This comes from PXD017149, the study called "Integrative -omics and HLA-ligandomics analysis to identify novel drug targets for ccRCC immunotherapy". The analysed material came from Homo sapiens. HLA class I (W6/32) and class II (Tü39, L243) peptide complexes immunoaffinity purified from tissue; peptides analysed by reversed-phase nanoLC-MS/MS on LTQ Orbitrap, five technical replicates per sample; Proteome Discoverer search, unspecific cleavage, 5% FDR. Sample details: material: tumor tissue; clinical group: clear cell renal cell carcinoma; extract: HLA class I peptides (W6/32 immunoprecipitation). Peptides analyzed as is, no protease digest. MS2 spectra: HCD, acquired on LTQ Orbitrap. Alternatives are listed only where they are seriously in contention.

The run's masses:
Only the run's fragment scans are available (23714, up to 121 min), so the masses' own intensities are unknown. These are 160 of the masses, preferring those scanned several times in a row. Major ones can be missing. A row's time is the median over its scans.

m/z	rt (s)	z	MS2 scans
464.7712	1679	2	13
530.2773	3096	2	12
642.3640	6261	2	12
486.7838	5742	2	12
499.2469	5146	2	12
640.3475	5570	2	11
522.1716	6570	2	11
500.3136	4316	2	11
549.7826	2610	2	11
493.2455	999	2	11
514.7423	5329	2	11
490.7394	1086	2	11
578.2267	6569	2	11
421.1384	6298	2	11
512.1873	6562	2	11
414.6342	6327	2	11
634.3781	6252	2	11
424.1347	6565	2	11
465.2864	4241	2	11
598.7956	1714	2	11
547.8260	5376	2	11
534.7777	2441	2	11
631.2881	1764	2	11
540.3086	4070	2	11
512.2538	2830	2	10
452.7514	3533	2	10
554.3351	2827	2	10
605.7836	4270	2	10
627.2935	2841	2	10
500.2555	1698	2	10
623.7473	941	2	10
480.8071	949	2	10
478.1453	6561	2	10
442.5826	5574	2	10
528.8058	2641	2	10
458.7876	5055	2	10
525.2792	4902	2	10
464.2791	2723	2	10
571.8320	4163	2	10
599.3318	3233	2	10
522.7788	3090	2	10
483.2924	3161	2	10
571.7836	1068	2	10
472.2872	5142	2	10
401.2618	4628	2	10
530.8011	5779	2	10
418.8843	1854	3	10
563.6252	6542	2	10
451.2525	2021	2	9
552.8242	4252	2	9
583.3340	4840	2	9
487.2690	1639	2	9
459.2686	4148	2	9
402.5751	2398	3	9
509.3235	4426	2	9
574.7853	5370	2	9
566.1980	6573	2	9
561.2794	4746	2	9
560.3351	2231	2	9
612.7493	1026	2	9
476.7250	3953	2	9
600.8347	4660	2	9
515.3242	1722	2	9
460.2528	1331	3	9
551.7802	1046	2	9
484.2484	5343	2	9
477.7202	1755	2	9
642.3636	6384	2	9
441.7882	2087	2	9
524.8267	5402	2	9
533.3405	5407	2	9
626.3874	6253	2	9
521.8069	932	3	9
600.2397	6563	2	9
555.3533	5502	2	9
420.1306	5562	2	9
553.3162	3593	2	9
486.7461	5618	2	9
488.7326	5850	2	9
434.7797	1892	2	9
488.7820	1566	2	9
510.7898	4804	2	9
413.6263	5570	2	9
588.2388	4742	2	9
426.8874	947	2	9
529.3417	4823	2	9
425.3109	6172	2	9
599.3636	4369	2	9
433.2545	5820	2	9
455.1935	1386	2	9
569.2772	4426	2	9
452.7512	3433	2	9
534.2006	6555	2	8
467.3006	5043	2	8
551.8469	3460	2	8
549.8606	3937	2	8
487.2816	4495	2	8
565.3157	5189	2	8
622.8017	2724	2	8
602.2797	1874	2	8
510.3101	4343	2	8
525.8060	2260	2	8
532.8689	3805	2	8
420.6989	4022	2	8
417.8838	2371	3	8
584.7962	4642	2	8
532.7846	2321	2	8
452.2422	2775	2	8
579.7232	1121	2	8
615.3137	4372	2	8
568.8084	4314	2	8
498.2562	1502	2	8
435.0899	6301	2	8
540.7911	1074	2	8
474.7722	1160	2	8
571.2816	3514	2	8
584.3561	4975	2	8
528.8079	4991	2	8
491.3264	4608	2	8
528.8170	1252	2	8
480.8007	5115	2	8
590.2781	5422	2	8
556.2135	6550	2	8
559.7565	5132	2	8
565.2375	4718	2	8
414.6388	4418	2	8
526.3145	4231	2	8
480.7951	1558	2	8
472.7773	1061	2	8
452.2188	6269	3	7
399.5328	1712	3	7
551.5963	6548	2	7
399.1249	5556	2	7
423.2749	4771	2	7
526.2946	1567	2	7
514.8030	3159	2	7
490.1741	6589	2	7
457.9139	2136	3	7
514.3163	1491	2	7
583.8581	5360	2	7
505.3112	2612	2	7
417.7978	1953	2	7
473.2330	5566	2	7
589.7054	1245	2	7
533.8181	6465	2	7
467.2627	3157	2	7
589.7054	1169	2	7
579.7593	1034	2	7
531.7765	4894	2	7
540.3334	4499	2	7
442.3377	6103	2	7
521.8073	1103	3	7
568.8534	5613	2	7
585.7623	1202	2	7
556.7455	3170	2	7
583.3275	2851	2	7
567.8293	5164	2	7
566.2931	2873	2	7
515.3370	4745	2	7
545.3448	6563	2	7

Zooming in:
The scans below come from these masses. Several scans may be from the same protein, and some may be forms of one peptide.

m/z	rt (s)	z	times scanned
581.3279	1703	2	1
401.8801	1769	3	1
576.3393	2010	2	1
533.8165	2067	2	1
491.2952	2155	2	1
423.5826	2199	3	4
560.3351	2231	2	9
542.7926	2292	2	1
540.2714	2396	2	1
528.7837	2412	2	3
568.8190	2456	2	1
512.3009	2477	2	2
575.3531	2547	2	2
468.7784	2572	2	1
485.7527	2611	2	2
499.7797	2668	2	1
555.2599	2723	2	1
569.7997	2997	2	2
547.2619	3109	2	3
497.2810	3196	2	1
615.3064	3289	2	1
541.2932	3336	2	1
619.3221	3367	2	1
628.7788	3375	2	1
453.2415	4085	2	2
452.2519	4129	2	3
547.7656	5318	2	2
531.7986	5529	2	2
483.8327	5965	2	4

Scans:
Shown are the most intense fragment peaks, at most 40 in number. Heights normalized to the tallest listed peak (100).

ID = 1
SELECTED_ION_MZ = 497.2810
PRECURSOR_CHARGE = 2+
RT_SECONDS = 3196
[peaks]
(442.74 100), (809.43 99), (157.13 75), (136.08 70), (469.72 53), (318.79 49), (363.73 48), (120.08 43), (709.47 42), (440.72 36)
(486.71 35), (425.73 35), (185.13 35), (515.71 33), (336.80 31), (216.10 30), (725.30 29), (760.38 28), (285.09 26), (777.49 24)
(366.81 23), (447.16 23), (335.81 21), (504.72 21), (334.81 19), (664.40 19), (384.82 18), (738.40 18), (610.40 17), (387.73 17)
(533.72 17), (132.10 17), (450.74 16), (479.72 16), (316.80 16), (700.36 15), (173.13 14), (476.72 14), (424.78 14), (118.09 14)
Interpreted peaks: 136.08 is immonium Y, 157.13 is a2, 185.13 is b2, 285.09 is y2, 610.40 is b6, 709.47 is b7, 738.40 is y6, 809.43 is y7
Best hit: ALAVRVVYC - 99%
Protein: Selenoprotein W (SELENOW, P63302)

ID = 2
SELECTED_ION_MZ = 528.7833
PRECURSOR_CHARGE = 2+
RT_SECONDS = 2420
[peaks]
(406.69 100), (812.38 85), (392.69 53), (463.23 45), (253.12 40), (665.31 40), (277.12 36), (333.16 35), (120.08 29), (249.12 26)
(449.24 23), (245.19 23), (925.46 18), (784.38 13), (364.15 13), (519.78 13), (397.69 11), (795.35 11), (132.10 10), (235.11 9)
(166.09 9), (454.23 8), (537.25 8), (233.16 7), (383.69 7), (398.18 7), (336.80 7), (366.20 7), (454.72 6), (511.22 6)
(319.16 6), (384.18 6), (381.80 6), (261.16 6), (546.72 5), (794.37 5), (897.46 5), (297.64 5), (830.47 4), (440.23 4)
Interpreted peaks: 120.08 is immonium F, 132.10 is y1, 233.16 is int(FL-CO), 245.19 is y2, 261.16 is int(FL), 297.64 is b5++, 333.16 is b6++, 397.69 is b7-H2O++, 398.18 is b7-NH3++, 406.69 is b7++, 454.23 is b8-H2O++, 454.72 is b8-NH3++, 463.23 is b8++, 519.78 is precursor-H2O++, 537.25 is b4, 665.31 is b6, 784.38 is a7, 794.37 is b7-H2O, 795.35 is b7-NH3, 812.38 is b7, 897.46 is a8, 925.46 is b8
Best hit: QRHDGAFLI - 98%
Protein: Growth factor receptor-bound protein 2 (GRB2, P62993)

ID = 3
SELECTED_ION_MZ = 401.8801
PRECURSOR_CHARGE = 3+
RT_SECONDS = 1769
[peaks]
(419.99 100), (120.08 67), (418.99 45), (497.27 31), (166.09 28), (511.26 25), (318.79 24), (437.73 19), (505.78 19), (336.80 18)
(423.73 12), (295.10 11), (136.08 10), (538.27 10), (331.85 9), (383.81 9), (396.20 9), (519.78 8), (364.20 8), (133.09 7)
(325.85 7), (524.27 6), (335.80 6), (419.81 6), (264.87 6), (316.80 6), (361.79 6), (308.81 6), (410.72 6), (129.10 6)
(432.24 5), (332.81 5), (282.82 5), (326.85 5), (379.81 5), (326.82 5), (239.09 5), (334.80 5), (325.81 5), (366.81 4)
Interpreted peaks: 120.08 is immonium F, 136.08 is immonium Y, 166.09 is y1, 396.20 is precursor-NH3+++, 410.72 is b6++, 437.73 is b7-NH3++, 511.26 is b8-NH3++, 519.78 is b8++, 538.27 is y8++
Best hit: KRYSERAFF - 90%
Protein: Protein zyg-11 homolog B (ZYG11B, Q9C0D3)

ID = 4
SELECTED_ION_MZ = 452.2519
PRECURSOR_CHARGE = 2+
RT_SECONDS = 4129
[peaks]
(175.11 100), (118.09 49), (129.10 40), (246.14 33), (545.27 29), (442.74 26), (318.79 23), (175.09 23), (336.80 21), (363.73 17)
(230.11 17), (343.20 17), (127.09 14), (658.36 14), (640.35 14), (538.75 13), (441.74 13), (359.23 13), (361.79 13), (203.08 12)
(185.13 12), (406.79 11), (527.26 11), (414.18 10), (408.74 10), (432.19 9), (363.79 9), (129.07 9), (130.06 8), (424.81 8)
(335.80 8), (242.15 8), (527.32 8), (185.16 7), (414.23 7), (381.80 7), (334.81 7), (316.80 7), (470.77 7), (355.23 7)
Interpreted peaks: 118.09 is y1, 129.07 is int(AG), 175.09 is a2, 175.11 is y2, 185.13 is int(LA), 203.08 is b2, 230.11 is int(TQ), 242.15 is int(QL), 246.14 is y3, 343.20 is int(TQL), 355.23 is int(QLL), 359.23 is y4, 414.18 is b4-H2O, 432.19 is b4, 527.26 is b5-H2O, 545.27 is b5, 640.35 is b6-H2O, 658.36 is b6
Best hit: AMTQLLAGV - 99%
Protein: Tenascin (TNC, P24821)

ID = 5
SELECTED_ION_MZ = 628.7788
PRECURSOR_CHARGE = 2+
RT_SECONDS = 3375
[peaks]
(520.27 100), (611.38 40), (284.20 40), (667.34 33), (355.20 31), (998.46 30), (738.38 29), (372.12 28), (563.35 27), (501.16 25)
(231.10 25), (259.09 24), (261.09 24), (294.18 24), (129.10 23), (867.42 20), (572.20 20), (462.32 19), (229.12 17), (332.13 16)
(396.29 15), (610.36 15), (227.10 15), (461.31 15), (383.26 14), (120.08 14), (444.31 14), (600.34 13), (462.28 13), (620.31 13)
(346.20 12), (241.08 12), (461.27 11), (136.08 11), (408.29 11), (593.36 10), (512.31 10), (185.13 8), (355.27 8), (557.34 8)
Interpreted peaks: 120.08 is immonium F, 227.10 is int(PE), 231.10 is a2, 241.08 is b2-H2O, 259.09 is b2, 261.09 is int(EM), 294.18 is y2, 332.13 is int(MEA), 355.20 is int(PEK), 372.12 is b3-H2O, 501.16 is b4-H2O, 520.27 is y4, 572.20 is b5-H2O, 667.34 is y5, 738.38 is y6, 867.42 is y7, 998.46 is y8
Best hit: EEMEAFPEKF - 99%
Protein: Proteasome assembly chaperone 4 (PSMG4, Q5JS54)

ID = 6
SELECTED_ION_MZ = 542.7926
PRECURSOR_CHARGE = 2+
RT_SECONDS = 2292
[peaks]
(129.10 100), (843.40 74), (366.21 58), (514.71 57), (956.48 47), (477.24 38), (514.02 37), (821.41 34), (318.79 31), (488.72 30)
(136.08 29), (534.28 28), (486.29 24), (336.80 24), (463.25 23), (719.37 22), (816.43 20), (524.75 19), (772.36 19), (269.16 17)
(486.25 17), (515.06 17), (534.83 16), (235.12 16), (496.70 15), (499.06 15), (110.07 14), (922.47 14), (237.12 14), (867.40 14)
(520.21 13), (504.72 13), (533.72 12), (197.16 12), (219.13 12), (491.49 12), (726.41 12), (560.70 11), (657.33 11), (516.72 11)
Interpreted peaks: 110.07 is immonium H, 136.08 is immonium Y, 269.16 is y2, 366.21 is y3, 477.24 is b8++, 534.28 is precursor-NH3++, 657.33 is y5, 719.37 is b6, 772.36 is y6, 816.43 is b7, 843.40 is y7, 956.48 is y8
Best hit: KLADQYPHL - 99%
Protein: Transcription factor SOX-10 (SOX10, P56693) (or a close relative)

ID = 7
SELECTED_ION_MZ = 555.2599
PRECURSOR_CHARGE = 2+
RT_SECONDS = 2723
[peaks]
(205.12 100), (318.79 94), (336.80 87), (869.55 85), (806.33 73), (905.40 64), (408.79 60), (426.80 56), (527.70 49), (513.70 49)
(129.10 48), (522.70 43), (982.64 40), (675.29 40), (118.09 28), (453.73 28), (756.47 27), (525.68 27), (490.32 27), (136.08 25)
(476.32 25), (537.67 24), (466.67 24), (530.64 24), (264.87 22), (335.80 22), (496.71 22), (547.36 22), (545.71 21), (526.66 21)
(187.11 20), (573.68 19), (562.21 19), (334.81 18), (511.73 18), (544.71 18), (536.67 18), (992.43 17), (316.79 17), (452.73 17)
Interpreted peaks: 118.09 is y1, 136.08 is immonium Y, 187.11 is y2-H2O, 205.12 is y2, 496.71 is b8++, 562.21 is b4, 675.29 is b5, 806.33 is b6, 905.40 is b7, 992.43 is b8
Best hit: YM(ox)NHIMVSV - 98%
Protein: Transcription factor ETV6 (ETV6, P41212)

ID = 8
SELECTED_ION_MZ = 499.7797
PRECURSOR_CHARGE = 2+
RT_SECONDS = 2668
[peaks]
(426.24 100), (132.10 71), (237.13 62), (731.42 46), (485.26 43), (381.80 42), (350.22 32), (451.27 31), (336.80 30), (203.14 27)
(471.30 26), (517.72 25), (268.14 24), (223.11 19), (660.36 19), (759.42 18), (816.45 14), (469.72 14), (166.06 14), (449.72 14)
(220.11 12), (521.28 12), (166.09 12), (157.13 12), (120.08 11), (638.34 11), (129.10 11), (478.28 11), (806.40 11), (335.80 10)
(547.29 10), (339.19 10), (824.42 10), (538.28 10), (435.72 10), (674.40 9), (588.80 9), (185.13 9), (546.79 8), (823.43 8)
Interpreted peaks: 120.08 is immonium F, 166.09 is y1, 223.11 is y2, 268.14 is b2, 339.19 is b6++, 478.28 is y4, 521.28 is b5, 660.36 is b6-NH3, 674.40 is y6, 731.42 is y7, 759.42 is b7-NH3, 816.45 is b8-NH3
Best hit: (pyro)-QRGPVRVGF - 99%
Protein: Serine/threonine-protein kinase SIK2 (SIK2, Q9H0K1)

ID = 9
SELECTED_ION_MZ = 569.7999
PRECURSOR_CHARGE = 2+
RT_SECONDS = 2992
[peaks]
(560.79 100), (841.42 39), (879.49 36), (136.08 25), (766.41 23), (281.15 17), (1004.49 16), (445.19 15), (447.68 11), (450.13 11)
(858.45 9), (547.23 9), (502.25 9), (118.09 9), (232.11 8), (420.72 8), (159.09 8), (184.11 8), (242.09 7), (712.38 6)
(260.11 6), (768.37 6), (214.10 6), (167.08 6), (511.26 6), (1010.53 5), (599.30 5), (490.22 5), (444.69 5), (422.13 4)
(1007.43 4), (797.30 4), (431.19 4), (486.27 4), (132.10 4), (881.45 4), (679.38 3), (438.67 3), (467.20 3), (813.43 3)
Interpreted peaks: 118.09 is y1, 136.08 is immonium Y, 232.11 is a2, 242.09 is b2-H2O, 260.11 is b2, 281.15 is y2, 420.72 is b7-H2O++, 486.27 is int(SRIE), 502.25 is b8-H2O++, 511.26 is b8++, 560.79 is precursor-H2O++, 599.30 is b5-NH3, 679.38 is y5, 712.38 is b6-NH3, 766.41 is y6, 841.42 is b7-NH3, 858.45 is b7, 879.49 is y7, 1004.49 is b8-NH3, 1010.53 is y8
Best hit: QMISRIEYV - 99%
Protein: Casein kinase I isoform alpha-like (CSNK1A1L, Q8N752) (or a close relative)

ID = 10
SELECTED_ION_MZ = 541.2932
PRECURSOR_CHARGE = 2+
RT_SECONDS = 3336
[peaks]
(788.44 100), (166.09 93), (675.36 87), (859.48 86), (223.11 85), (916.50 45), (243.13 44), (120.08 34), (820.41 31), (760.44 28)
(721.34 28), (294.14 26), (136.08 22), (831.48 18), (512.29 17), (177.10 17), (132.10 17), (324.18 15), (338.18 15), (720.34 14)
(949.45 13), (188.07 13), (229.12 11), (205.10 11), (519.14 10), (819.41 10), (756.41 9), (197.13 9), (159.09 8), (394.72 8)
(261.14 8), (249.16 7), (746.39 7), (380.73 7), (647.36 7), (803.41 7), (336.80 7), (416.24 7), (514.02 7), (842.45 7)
Interpreted peaks: 120.08 is immonium F, 136.08 is immonium Y, 166.09 is y1, 205.10 is y2-H2O, 223.11 is y2, 294.14 is y3, 338.18 is b5++, 394.72 is b6++, 512.29 is b4, 647.36 is a5, 675.36 is b5, 760.44 is a6, 788.44 is b6, 831.48 is a7, 842.45 is b7-NH3, 859.48 is b7, 916.50 is b8
Best hit: QRNLYIAGF - 99%
Protein: B-cell receptor-associated protein 31 (BCAP31, P51572)

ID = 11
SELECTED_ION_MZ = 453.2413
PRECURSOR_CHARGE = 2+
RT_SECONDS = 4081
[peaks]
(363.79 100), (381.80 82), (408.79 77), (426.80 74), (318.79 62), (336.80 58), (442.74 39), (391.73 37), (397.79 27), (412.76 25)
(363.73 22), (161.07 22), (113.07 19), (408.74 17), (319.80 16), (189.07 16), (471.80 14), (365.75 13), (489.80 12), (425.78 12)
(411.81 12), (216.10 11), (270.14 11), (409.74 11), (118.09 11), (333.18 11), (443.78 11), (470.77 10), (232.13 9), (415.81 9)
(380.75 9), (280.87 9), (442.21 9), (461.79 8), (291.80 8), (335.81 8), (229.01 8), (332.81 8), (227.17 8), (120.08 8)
Interpreted peaks: 118.09 is y1, 161.07 is a2, 189.07 is b2, 232.13 is y2, 333.18 is y3, 442.21 is b5-H2O
Best hit: GMLSAITNV - 90%
Protein: Protein NOXP20 (FAM114A1, Q8IWE2)

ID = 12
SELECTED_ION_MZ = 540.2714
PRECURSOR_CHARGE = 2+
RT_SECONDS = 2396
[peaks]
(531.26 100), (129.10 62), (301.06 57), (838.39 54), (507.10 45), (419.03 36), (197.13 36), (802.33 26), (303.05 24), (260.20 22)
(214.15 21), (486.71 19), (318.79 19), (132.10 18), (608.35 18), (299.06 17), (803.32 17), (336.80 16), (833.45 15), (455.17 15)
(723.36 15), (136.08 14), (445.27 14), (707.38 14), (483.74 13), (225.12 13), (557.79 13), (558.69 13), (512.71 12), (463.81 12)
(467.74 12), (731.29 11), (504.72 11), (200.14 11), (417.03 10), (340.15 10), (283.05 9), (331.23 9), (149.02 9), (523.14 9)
Interpreted peaks: 132.10 is y1, 136.08 is immonium Y, 200.14 is int(AK), 214.15 is a2, 225.12 is b2-NH3, 260.20 is y2, 331.23 is y3, 340.15 is b3-NH3, 445.27 is y4, 455.17 is b4-NH3, 531.26 is precursor-H2O++, 723.36 is y6, 731.29 is b6-H2O, 802.33 is b7-H2O, 803.32 is b7-NH3, 838.39 is y7
Best hit: QLDDYNAKL - 99%
Protein: Laminin subunit alpha-4 (LAMA4, Q16363)

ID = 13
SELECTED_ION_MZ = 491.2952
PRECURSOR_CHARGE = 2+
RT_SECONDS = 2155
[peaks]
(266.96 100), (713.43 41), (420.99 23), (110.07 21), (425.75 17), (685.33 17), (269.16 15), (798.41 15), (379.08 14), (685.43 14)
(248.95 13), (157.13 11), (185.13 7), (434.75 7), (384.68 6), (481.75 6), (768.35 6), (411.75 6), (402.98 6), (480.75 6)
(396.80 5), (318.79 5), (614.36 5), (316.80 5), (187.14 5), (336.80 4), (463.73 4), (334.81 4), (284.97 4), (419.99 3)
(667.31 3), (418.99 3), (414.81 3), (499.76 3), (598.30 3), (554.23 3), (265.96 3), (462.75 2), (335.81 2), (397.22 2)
Interpreted peaks: 110.07 is immonium H, 269.16 is y2, 425.75 is b8++, 434.75 is y8++, 614.36 is b6, 685.43 is a7, 713.43 is b7
Best hit: IRSAVSVHL - 98%
Protein: ATP synthase peripheral stalk subunit F6, mitochondrial (ATP5PF, P18859)
Likely also present: ALISNSHQL/2 at m/z 491.77, with 185.13 is b2, 397.22 is y3, 598.30 is y5, 685.33 is y6, 798.41 is y7

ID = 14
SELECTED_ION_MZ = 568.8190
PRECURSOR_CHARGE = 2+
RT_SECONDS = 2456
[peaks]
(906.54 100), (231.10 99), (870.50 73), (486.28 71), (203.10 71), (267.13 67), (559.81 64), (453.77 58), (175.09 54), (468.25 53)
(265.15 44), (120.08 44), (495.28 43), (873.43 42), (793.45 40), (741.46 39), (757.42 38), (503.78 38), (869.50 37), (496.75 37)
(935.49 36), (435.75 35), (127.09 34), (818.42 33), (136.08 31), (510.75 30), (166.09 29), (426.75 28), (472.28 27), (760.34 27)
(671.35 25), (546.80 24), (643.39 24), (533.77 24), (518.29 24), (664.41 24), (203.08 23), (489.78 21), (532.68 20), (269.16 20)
Interpreted peaks: 120.08 is immonium F, 166.09 is y1, 203.10 is a2, 231.10 is b2, 267.13 is y2, 426.75 is b7-H2O++, 435.75 is b7++, 453.77 is y7++, 486.28 is b8++, 518.29 is y8++, 559.81 is precursor-H2O++, 664.41 is y5, 757.42 is b6, 793.45 is y6, 870.50 is b7, 906.54 is y7
Best hit: TELERKLTF - 99%
Protein: Cell cycle progression protein 1 (CCPG1, Q9ULG6)
Likely also present: AMYEHKIFV/2 at m/z 569.29, with 203.08 is b2, 265.15 is y2, 643.39 is y5, 760.34 is b6, 873.43 is b7, 935.49 is y7

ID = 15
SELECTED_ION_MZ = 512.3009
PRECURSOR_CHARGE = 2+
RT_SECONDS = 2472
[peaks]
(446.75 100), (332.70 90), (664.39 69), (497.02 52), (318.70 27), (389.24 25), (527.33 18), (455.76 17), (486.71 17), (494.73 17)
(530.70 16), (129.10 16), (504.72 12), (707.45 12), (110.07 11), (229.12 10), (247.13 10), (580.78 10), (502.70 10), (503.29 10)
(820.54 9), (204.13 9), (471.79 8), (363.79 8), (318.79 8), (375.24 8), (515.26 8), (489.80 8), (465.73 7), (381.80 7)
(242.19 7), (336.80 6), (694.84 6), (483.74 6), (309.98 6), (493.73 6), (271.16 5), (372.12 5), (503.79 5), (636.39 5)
Interpreted peaks: 110.07 is immonium H, 229.12 is y2-H2O, 247.13 is y2, 332.70 is b5++, 389.24 is b6++, 446.75 is b7++, 455.76 is y7++, 503.29 is precursor-H2O++, 503.79 is precursor-NH3++, 527.33 is b4, 636.39 is a5, 664.39 is b5
Best hit: LERKHLDL - 60% / RIISGHIDL - 25%

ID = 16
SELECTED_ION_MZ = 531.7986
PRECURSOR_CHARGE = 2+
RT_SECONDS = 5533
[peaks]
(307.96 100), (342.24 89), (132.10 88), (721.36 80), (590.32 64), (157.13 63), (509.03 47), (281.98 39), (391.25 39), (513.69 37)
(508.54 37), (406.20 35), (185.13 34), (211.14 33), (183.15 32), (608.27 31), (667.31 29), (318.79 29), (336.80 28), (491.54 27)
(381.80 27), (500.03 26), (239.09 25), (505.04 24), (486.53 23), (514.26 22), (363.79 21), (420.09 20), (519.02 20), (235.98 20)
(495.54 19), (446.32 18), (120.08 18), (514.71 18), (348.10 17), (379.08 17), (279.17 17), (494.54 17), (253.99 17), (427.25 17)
Interpreted peaks: 132.10 is y1, 157.13 is a2, 185.13 is b2, 342.24 is y3, 406.20 is int(IEY), 427.25 is b4, 590.32 is b5, 721.36 is b6
Best hit: AIIEYMPLL - 99%
Protein: Serine/threonine-protein phosphatase 2A 65 kDa regulatory subunit A alpha isoform (PPP2R1A, P30153) (or a close relative)

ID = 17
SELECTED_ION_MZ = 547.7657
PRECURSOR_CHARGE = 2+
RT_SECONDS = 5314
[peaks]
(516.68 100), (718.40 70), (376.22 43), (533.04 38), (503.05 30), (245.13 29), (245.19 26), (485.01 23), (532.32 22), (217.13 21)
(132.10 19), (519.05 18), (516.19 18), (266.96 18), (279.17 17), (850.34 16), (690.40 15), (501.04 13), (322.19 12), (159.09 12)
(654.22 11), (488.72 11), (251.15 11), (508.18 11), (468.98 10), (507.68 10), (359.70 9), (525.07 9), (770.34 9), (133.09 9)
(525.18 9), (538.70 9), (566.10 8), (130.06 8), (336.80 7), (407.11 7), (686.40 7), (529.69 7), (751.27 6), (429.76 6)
Interpreted peaks: 132.10 is y1, 245.19 is y2, 525.18 is b4, 654.22 is b5, 751.27 is b6, 850.34 is b7
Best hit: MMFDEPVLL - 90%
Protein: E3 ubiquitin-protein ligase MYCBP2 (MYCBP2, O75592)

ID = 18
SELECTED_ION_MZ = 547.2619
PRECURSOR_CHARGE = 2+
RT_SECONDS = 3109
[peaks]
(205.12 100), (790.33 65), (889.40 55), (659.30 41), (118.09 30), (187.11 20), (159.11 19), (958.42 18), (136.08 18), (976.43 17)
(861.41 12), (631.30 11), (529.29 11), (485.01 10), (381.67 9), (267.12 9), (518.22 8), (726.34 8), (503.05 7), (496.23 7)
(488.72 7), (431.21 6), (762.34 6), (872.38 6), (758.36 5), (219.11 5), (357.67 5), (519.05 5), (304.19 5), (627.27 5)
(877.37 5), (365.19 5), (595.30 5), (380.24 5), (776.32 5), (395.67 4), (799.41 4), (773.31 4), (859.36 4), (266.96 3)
Compared with scan 7, the neutral mass is about 16.00 Da lighter. Shared peaks include scan 7's y1 and y2. Moved by the same mass, divided by the ion's charge: that scan's b5 to 659.30, b6 to 790.33, b7 to 889.40, b8 to 976.43, b8++ to 488.72.
Interpreted peaks: 118.09 is y1, 136.08 is immonium Y, 187.11 is y2-H2O, 205.12 is y2, 267.12 is a2, 304.19 is y3, 365.19 is int(NHI), 395.67 is b6++, 488.72 is b8++, 496.23 is int(MNHI), 631.30 is a5, 659.30 is b5, 762.34 is a6, 773.31 is b6-NH3, 790.33 is b6, 799.41 is y7, 861.41 is a7, 872.38 is b7-NH3, 889.40 is b7, 958.42 is b8-H2O, 976.43 is b8
Best hit: YMNHIMVSV - 99%
Protein: Transcription factor ETV6 (ETV6, P41212)

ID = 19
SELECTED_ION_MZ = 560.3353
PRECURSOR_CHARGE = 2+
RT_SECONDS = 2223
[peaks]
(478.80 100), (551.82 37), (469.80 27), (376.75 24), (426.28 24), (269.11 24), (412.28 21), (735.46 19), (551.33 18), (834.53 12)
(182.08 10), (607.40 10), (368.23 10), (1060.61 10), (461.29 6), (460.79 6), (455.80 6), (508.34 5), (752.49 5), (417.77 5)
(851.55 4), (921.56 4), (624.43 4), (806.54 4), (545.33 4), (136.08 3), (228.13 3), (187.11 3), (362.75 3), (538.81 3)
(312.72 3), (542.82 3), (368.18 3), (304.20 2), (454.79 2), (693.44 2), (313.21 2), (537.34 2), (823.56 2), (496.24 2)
Interpreted peaks: 136.08 is immonium Y, 182.08 is y1, 187.11 is int(VS), 228.13 is int(VQ), 269.11 is y2, 304.20 is b5-NH3++, 312.72 is b5++, 313.21 is b2, 368.18 is y3, 368.23 is b6-NH3++, 376.75 is b6++, 417.77 is b7-NH3++, 426.28 is b7++, 460.79 is b8-H2O++, 461.29 is b8-NH3++, 469.80 is b8++, 496.24 is y4, 508.34 is b4-NH3, 551.33 is precursor-H2O++, 551.82 is precursor-NH3++, 607.40 is b5-NH3, 624.43 is b5, 735.46 is b6-NH3, 752.49 is b6, 823.56 is a7, 834.53 is b7-NH3, 851.55 is b7, 921.56 is b8-NH3
Best hit: RRVLVQVSY - 99%
Protein: S-adenosylmethionine synthase isoform type-2 (MAT2A, P31153) (or a close relative)

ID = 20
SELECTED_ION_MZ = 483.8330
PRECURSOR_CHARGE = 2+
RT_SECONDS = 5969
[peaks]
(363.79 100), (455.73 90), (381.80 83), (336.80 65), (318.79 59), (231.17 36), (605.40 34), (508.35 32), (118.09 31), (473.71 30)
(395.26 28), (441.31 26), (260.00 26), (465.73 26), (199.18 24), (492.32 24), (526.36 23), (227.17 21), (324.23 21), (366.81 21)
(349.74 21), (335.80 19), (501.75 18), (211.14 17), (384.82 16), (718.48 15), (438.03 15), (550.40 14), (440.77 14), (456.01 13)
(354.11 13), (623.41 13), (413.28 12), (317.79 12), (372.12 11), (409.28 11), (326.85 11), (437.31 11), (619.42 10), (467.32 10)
Interpreted peaks: 118.09 is y1, 199.18 is a2, 227.17 is b2, 231.17 is y2, 324.23 is int(PLL), 409.28 is b4-H2O, 413.28 is int(LLSV), 441.31 is y4, 508.35 is b5-H2O, 526.36 is b5, 605.40 is b6-H2O, 623.41 is b6, 718.48 is b7-H2O
Best hit: ILLSVPLLV - 99%
Protein: Coatomer subunit alpha (COPA, P53621)

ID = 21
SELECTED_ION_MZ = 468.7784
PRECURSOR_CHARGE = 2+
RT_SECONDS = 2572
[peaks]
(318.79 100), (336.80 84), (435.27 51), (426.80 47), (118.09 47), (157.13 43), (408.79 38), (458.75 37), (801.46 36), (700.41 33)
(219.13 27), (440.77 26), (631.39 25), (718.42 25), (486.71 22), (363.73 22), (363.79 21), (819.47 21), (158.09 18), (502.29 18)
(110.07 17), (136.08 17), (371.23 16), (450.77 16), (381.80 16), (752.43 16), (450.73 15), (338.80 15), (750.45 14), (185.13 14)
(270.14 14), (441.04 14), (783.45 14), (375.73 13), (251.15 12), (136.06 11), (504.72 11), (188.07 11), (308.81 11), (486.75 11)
Interpreted peaks: 110.07 is immonium H, 118.09 is y1, 157.13 is a2, 185.13 is b2, 219.13 is y2, 435.27 is b4, 502.29 is y5, 631.39 is b6, 700.41 is b7-H2O, 718.42 is b7, 752.43 is y7, 801.46 is b8-H2O, 819.47 is b8
Best hit: ALIHPVSTV - 99%
Protein: Galactose-3-O-sulfotransferase 4 (GAL3ST4, Q96RP7)

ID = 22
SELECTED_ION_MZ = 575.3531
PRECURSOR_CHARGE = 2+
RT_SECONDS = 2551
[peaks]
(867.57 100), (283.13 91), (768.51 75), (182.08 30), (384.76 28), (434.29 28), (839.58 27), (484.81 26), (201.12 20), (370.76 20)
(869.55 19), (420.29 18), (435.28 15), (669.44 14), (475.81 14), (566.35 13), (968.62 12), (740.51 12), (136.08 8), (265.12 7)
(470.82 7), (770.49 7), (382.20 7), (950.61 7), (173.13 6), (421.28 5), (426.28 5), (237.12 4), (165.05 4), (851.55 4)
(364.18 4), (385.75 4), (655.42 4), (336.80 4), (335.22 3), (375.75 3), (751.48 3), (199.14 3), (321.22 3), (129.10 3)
Interpreted peaks: 136.08 is immonium Y, 173.13 is int(VT-CO), 182.08 is y1, 199.14 is int(VV), 201.12 is int(VT), 265.12 is y2-H2O, 283.13 is y2, 335.22 is b6++, 364.18 is y3-H2O, 375.75 is b7-H2O++, 382.20 is y3, 384.76 is b7++, 434.29 is b8++, 475.81 is b9-H2O++, 484.81 is b9++, 566.35 is precursor-H2O++, 669.44 is b6, 740.51 is a7, 751.48 is b7-NH3, 768.51 is b7, 839.58 is a8, 867.57 is b8, 950.61 is b9-H2O, 968.62 is b9
Best hit: KRLGTLVVTY - 90%
Protein: Guanylate-binding protein 4 (GBP4, Q96PP9)

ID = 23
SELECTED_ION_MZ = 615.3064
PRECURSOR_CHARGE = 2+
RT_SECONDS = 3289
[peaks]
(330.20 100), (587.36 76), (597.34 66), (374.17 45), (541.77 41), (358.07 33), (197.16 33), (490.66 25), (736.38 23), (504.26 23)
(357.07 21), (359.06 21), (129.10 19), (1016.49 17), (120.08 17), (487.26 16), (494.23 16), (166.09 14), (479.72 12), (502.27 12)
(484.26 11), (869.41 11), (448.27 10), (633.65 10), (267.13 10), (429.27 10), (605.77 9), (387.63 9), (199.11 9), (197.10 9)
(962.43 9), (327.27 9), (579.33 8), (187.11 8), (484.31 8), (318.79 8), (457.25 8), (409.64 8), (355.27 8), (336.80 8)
Interpreted peaks: 120.08 is immonium F, 166.09 is y1, 197.10 is b2-NH3, 494.23 is y4, 504.26 is b8++, 736.38 is b6, 869.41 is y7, 1016.49 is y8
Best hit: GRFFLDRDGF - 80% / GRFFIDRDGF - 20%
Protein: BTB/POZ domain-containing protein KCTD12 (KCTD12, Q96CX2) (or a close relative)

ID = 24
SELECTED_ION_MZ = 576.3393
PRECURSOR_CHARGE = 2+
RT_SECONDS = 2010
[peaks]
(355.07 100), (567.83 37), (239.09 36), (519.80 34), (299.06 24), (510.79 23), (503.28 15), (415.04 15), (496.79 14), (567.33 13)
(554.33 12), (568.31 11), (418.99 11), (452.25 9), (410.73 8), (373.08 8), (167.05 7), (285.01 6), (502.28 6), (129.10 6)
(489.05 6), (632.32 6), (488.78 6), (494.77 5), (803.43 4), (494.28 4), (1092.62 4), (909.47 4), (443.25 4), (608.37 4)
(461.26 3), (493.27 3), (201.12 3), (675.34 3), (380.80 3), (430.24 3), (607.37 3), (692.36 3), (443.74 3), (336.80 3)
Interpreted peaks: 410.73 is b6++, 443.25 is b3-NH3, 452.25 is b7-H2O++, 461.26 is b7++, 502.28 is b8-NH3++, 510.79 is b8++, 567.33 is precursor-H2O++, 567.83 is precursor-NH3++, 675.34 is b5-NH3, 692.36 is b5, 803.43 is b6-NH3
Best hit: RRFTMKTVL - 99%
Protein: Casein kinase I isoform alpha-like (CSNK1A1L, Q8N752) (or a close relative)

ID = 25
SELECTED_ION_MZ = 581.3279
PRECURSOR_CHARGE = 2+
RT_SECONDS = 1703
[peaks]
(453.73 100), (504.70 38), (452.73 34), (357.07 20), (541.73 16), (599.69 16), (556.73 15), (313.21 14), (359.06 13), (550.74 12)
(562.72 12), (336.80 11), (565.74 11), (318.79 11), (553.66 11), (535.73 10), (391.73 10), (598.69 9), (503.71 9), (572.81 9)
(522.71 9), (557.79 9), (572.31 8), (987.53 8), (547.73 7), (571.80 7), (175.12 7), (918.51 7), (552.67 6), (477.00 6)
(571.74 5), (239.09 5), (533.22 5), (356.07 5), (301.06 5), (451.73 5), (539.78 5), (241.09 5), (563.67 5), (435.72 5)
Interpreted peaks: 175.12 is y1, 572.81 is precursor-NH3++, 918.51 is y7, 987.53 is b8
Best hit: SRNQQIFLR - 90%
Protein: Growth factor receptor-bound protein 2 (GRB2, P62993)

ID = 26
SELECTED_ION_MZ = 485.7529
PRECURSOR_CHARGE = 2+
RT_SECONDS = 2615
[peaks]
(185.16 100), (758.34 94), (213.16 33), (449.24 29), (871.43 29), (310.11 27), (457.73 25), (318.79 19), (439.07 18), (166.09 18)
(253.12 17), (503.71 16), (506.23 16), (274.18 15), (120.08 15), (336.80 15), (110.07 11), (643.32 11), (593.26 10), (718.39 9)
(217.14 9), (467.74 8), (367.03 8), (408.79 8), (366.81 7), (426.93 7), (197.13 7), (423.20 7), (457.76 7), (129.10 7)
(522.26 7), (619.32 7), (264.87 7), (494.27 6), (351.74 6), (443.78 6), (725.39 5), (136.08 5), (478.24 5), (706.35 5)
Interpreted peaks: 110.07 is immonium H, 120.08 is immonium F, 166.09 is y1, 185.16 is a2, 197.13 is int(PV), 213.16 is b2, 253.12 is y2, 310.11 is int(DGH), 423.20 is int(IDGH), 449.24 is y4, 494.27 is a5, 522.26 is b5, 619.32 is b6, 643.32 is y6, 718.39 is b7, 758.34 is y7, 871.43 is y8
Best hit: VIDGHPVSF - 99%
Protein: Laminin subunit alpha-4 (LAMA4, Q16363)

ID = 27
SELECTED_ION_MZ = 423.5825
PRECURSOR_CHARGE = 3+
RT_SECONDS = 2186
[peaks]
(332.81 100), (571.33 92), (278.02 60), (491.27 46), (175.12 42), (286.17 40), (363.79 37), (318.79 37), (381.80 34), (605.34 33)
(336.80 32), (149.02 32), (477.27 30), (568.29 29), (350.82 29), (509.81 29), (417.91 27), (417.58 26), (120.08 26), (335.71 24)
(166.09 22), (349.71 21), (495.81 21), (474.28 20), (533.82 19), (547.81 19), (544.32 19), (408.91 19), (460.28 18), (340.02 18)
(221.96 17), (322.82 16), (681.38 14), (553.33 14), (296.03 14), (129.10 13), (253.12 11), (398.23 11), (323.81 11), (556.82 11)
Interpreted peaks: 175.12 is y1, 286.17 is y4++, 349.71 is b6++, 398.23 is b7++, 417.58 is precursor-H2O+++, 417.91 is precursor-NH3+++, 474.28 is y3, 491.27 is b8++, 547.81 is b9++, 553.33 is y4-H2O, 556.82 is y9++, 568.29 is b5-NH3, 571.33 is y4, 681.38 is b6-NH3
Best hit: RRNGTLPWLR - 99%
Protein: S-adenosylmethionine synthase isoform type-2 (MAT2A, P31153)

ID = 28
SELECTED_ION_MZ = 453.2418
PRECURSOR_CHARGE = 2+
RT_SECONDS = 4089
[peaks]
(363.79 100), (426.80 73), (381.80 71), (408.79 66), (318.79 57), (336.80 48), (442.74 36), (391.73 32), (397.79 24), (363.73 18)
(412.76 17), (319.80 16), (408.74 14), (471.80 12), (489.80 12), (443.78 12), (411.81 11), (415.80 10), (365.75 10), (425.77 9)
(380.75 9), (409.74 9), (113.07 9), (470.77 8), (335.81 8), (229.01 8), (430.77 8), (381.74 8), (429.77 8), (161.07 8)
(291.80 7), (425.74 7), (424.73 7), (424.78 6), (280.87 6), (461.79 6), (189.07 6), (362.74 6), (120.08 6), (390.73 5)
Interpreted peaks: 161.07 is a2, 189.07 is b2
Best hit: GMLSAITNV - 60%
Protein: Protein NOXP20 (FAM114A1, Q8IWE2), if the peptide is right

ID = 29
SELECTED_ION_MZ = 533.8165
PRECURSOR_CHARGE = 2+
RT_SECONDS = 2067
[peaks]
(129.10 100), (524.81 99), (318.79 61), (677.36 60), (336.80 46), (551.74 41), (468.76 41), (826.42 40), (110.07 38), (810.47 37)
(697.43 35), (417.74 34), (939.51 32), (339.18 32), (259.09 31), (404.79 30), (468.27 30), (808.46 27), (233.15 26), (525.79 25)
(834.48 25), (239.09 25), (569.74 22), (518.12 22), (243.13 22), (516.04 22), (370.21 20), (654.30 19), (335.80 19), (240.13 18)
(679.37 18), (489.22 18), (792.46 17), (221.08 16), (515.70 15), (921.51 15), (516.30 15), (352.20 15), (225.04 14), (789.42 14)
Interpreted peaks: 110.07 is immonium H, 233.15 is y2, 240.13 is b2-NH3, 352.20 is y3-H2O, 370.21 is y3, 417.74 is b7++, 468.27 is b8++, 524.81 is precursor-H2O++, 679.37 is y6-H2O, 697.43 is b6, 792.46 is y7-H2O, 810.47 is y7, 834.48 is b7
Best hit: KQLEVVHTL - 99%
Protein: E3 UFM1-protein ligase 1 (UFL1, O94874)

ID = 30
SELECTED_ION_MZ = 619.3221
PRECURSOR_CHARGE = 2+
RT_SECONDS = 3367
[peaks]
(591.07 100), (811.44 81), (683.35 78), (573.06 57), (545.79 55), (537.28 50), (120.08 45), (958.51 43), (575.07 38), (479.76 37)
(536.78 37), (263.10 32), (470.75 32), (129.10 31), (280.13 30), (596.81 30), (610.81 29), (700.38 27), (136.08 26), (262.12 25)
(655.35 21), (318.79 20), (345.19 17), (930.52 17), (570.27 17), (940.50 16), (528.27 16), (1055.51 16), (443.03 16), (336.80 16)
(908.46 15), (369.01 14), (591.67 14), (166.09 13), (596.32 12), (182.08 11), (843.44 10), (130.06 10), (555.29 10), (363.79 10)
Interpreted peaks: 120.08 is immonium F, 136.08 is immonium Y, 166.09 is y1, 262.12 is y2-H2O, 263.10 is y2-NH3, 280.13 is y2, 470.75 is b7-H2O++, 479.76 is b7++, 528.27 is b8-NH3++, 536.78 is b8++, 537.28 is y4-H2O, 555.29 is y4, 570.27 is b4, 596.32 is int(RYYL), 610.81 is precursor-NH3++, 655.35 is a5, 683.35 is b5, 811.44 is b6, 930.52 is a7, 940.50 is b7-H2O, 958.51 is b7
Best hit: SRYYLKFNF - 99%
Protein: BTB/POZ domain-containing protein KCTD12 (KCTD12, Q96CX2)

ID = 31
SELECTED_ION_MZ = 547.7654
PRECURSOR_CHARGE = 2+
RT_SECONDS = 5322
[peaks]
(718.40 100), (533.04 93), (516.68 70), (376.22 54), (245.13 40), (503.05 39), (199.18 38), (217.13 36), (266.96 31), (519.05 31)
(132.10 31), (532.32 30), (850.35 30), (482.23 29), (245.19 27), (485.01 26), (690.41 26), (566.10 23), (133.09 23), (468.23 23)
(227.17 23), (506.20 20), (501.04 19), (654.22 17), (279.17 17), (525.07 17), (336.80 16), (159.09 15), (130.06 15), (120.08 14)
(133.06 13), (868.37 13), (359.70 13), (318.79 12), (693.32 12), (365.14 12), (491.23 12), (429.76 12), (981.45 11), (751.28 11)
The same precursor as scan 17 and at about the same time. Shared peaks include that scan's b5, b6, b7, y1 and y2.
Interpreted peaks: 120.08 is immonium F, 132.10 is y1, 227.17 is y2-H2O, 245.19 is y2, 654.22 is b5, 751.28 is b6, 850.35 is b7
Best hit: MMFDEPVLL - 90%
Protein: E3 ubiquitin-protein ligase MYCBP2 (MYCBP2, O75592)

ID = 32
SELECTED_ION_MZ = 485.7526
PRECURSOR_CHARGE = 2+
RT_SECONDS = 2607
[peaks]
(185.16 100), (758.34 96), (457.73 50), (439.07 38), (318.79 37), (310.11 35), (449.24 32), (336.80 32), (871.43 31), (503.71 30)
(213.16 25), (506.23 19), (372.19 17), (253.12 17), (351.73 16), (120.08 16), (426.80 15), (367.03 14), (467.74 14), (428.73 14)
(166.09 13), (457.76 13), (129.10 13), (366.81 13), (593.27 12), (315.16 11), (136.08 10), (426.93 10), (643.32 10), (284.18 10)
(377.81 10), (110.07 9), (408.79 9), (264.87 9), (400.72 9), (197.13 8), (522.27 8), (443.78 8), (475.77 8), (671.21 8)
Same precursor as scan 26 and at about the same time. Shared peaks include that scan's b2, b5, y1, y2, y4, y6, y7 and y8.
Interpreted peaks: 110.07 is immonium H, 120.08 is immonium F, 166.09 is y1, 185.16 is a2, 197.13 is int(PV), 213.16 is b2, 253.12 is y2, 310.11 is int(DGH), 449.24 is y4, 522.27 is b5, 643.32 is y6, 758.34 is y7, 871.43 is y8
Best hit: VIDGHPVSF - 99%
Protein: Laminin subunit alpha-4 (LAMA4, Q16363)

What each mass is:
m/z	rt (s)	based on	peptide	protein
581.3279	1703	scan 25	SRNQQIFLR	GRB2
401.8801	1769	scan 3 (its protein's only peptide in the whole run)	KRYSERAFF	ZYG11B (rests on one peptide)
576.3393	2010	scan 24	RRFTMKTVL	CSNK1A1L (or a close relative)
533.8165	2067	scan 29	KQLEVVHTL	UFL1
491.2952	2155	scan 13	IRSAVSVHL	ATP5PF
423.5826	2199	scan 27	RRNGTLPWLR	MAT2A
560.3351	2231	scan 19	RRVLVQVSY	MAT2A (or a close relative)
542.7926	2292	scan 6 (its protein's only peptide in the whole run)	KLADQYPHL	SOX10 (or a close relative) (rests on one peptide)
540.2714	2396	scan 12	QLDDYNAKL	LAMA4
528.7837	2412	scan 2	QRHDGAFLI	GRB2
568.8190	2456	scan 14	TELERKLTF	CCPG1
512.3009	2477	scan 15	LERKHLDL (uncertain)	-
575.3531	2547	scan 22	KRLGTLVVTY	GBP4
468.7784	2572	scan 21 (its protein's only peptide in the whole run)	ALIHPVSTV	GAL3ST4 (rests on one peptide)
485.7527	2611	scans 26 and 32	VIDGHPVSF	LAMA4
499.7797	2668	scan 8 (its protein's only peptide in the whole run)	(pyro)-QRGPVRVGF	SIK2 (rests on one peptide)
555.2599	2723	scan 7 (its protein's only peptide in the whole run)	YM(ox)NHIMVSV	ETV6 (rests on one peptide)
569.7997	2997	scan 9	QMISRIEYV	CSNK1A1L (or a close relative)
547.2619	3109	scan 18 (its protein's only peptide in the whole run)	YMNHIMVSV	ETV6 (rests on one peptide)
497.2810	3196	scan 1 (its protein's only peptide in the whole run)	ALAVRVVYC	SELENOW (rests on one peptide)
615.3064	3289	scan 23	GRFFLDRDGF (I or L uncertain)	KCTD12 (or a close relative)
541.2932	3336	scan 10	QRNLYIAGF	BCAP31
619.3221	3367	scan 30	SRYYLKFNF	KCTD12
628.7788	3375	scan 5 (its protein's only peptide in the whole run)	EEMEAFPEKF	PSMG4 (rests on one peptide)
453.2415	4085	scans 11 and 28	GMLSAITNV	FAM114A1
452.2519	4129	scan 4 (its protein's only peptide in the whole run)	AMTQLLAGV	TNC (rests on one peptide)
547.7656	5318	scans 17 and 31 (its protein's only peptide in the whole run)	MMFDEPVLL	MYCBP2 (rests on one peptide)
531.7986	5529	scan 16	AIIEYMPLL	PPP2R1A (or a close relative)
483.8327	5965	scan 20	ILLSVPLLV	COPA

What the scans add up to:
- Scans 2 and 25: 2 peptides of Growth factor receptor-bound protein 2 (GRB2, P62993). These scans cover residues 77-85 and 141-149 of its 217 residues.
- Scans 9 and 24: 2 peptides of Casein kinase I isoform alpha-like (CSNK1A1L, Q8N752). These scans cover residues 106-114 and 119-127 of its 337 residues. Each could also come from a close relative.
- Scans 12, 26 and 32: 2 peptides of Laminin subunit alpha-4 (LAMA4, Q16363). These scans cover residues 477-485 and 1797-1805 of its 1823 residues.
- Scans 19 and 27: 2 peptides of S-adenosylmethionine synthase isoform type-2 (MAT2A, P31153). These scans cover residues 168-177 and 312-320 of its 395 residues. 1 of the peptides could also come from a close relative.
- Scans 23 and 30: 2 peptides of BTB/POZ domain-containing protein KCTD12 (KCTD12, Q96CX2). These scans cover residues 78-87 and 268-276 of its 325 residues. 1 of the peptides could also come from a close relative.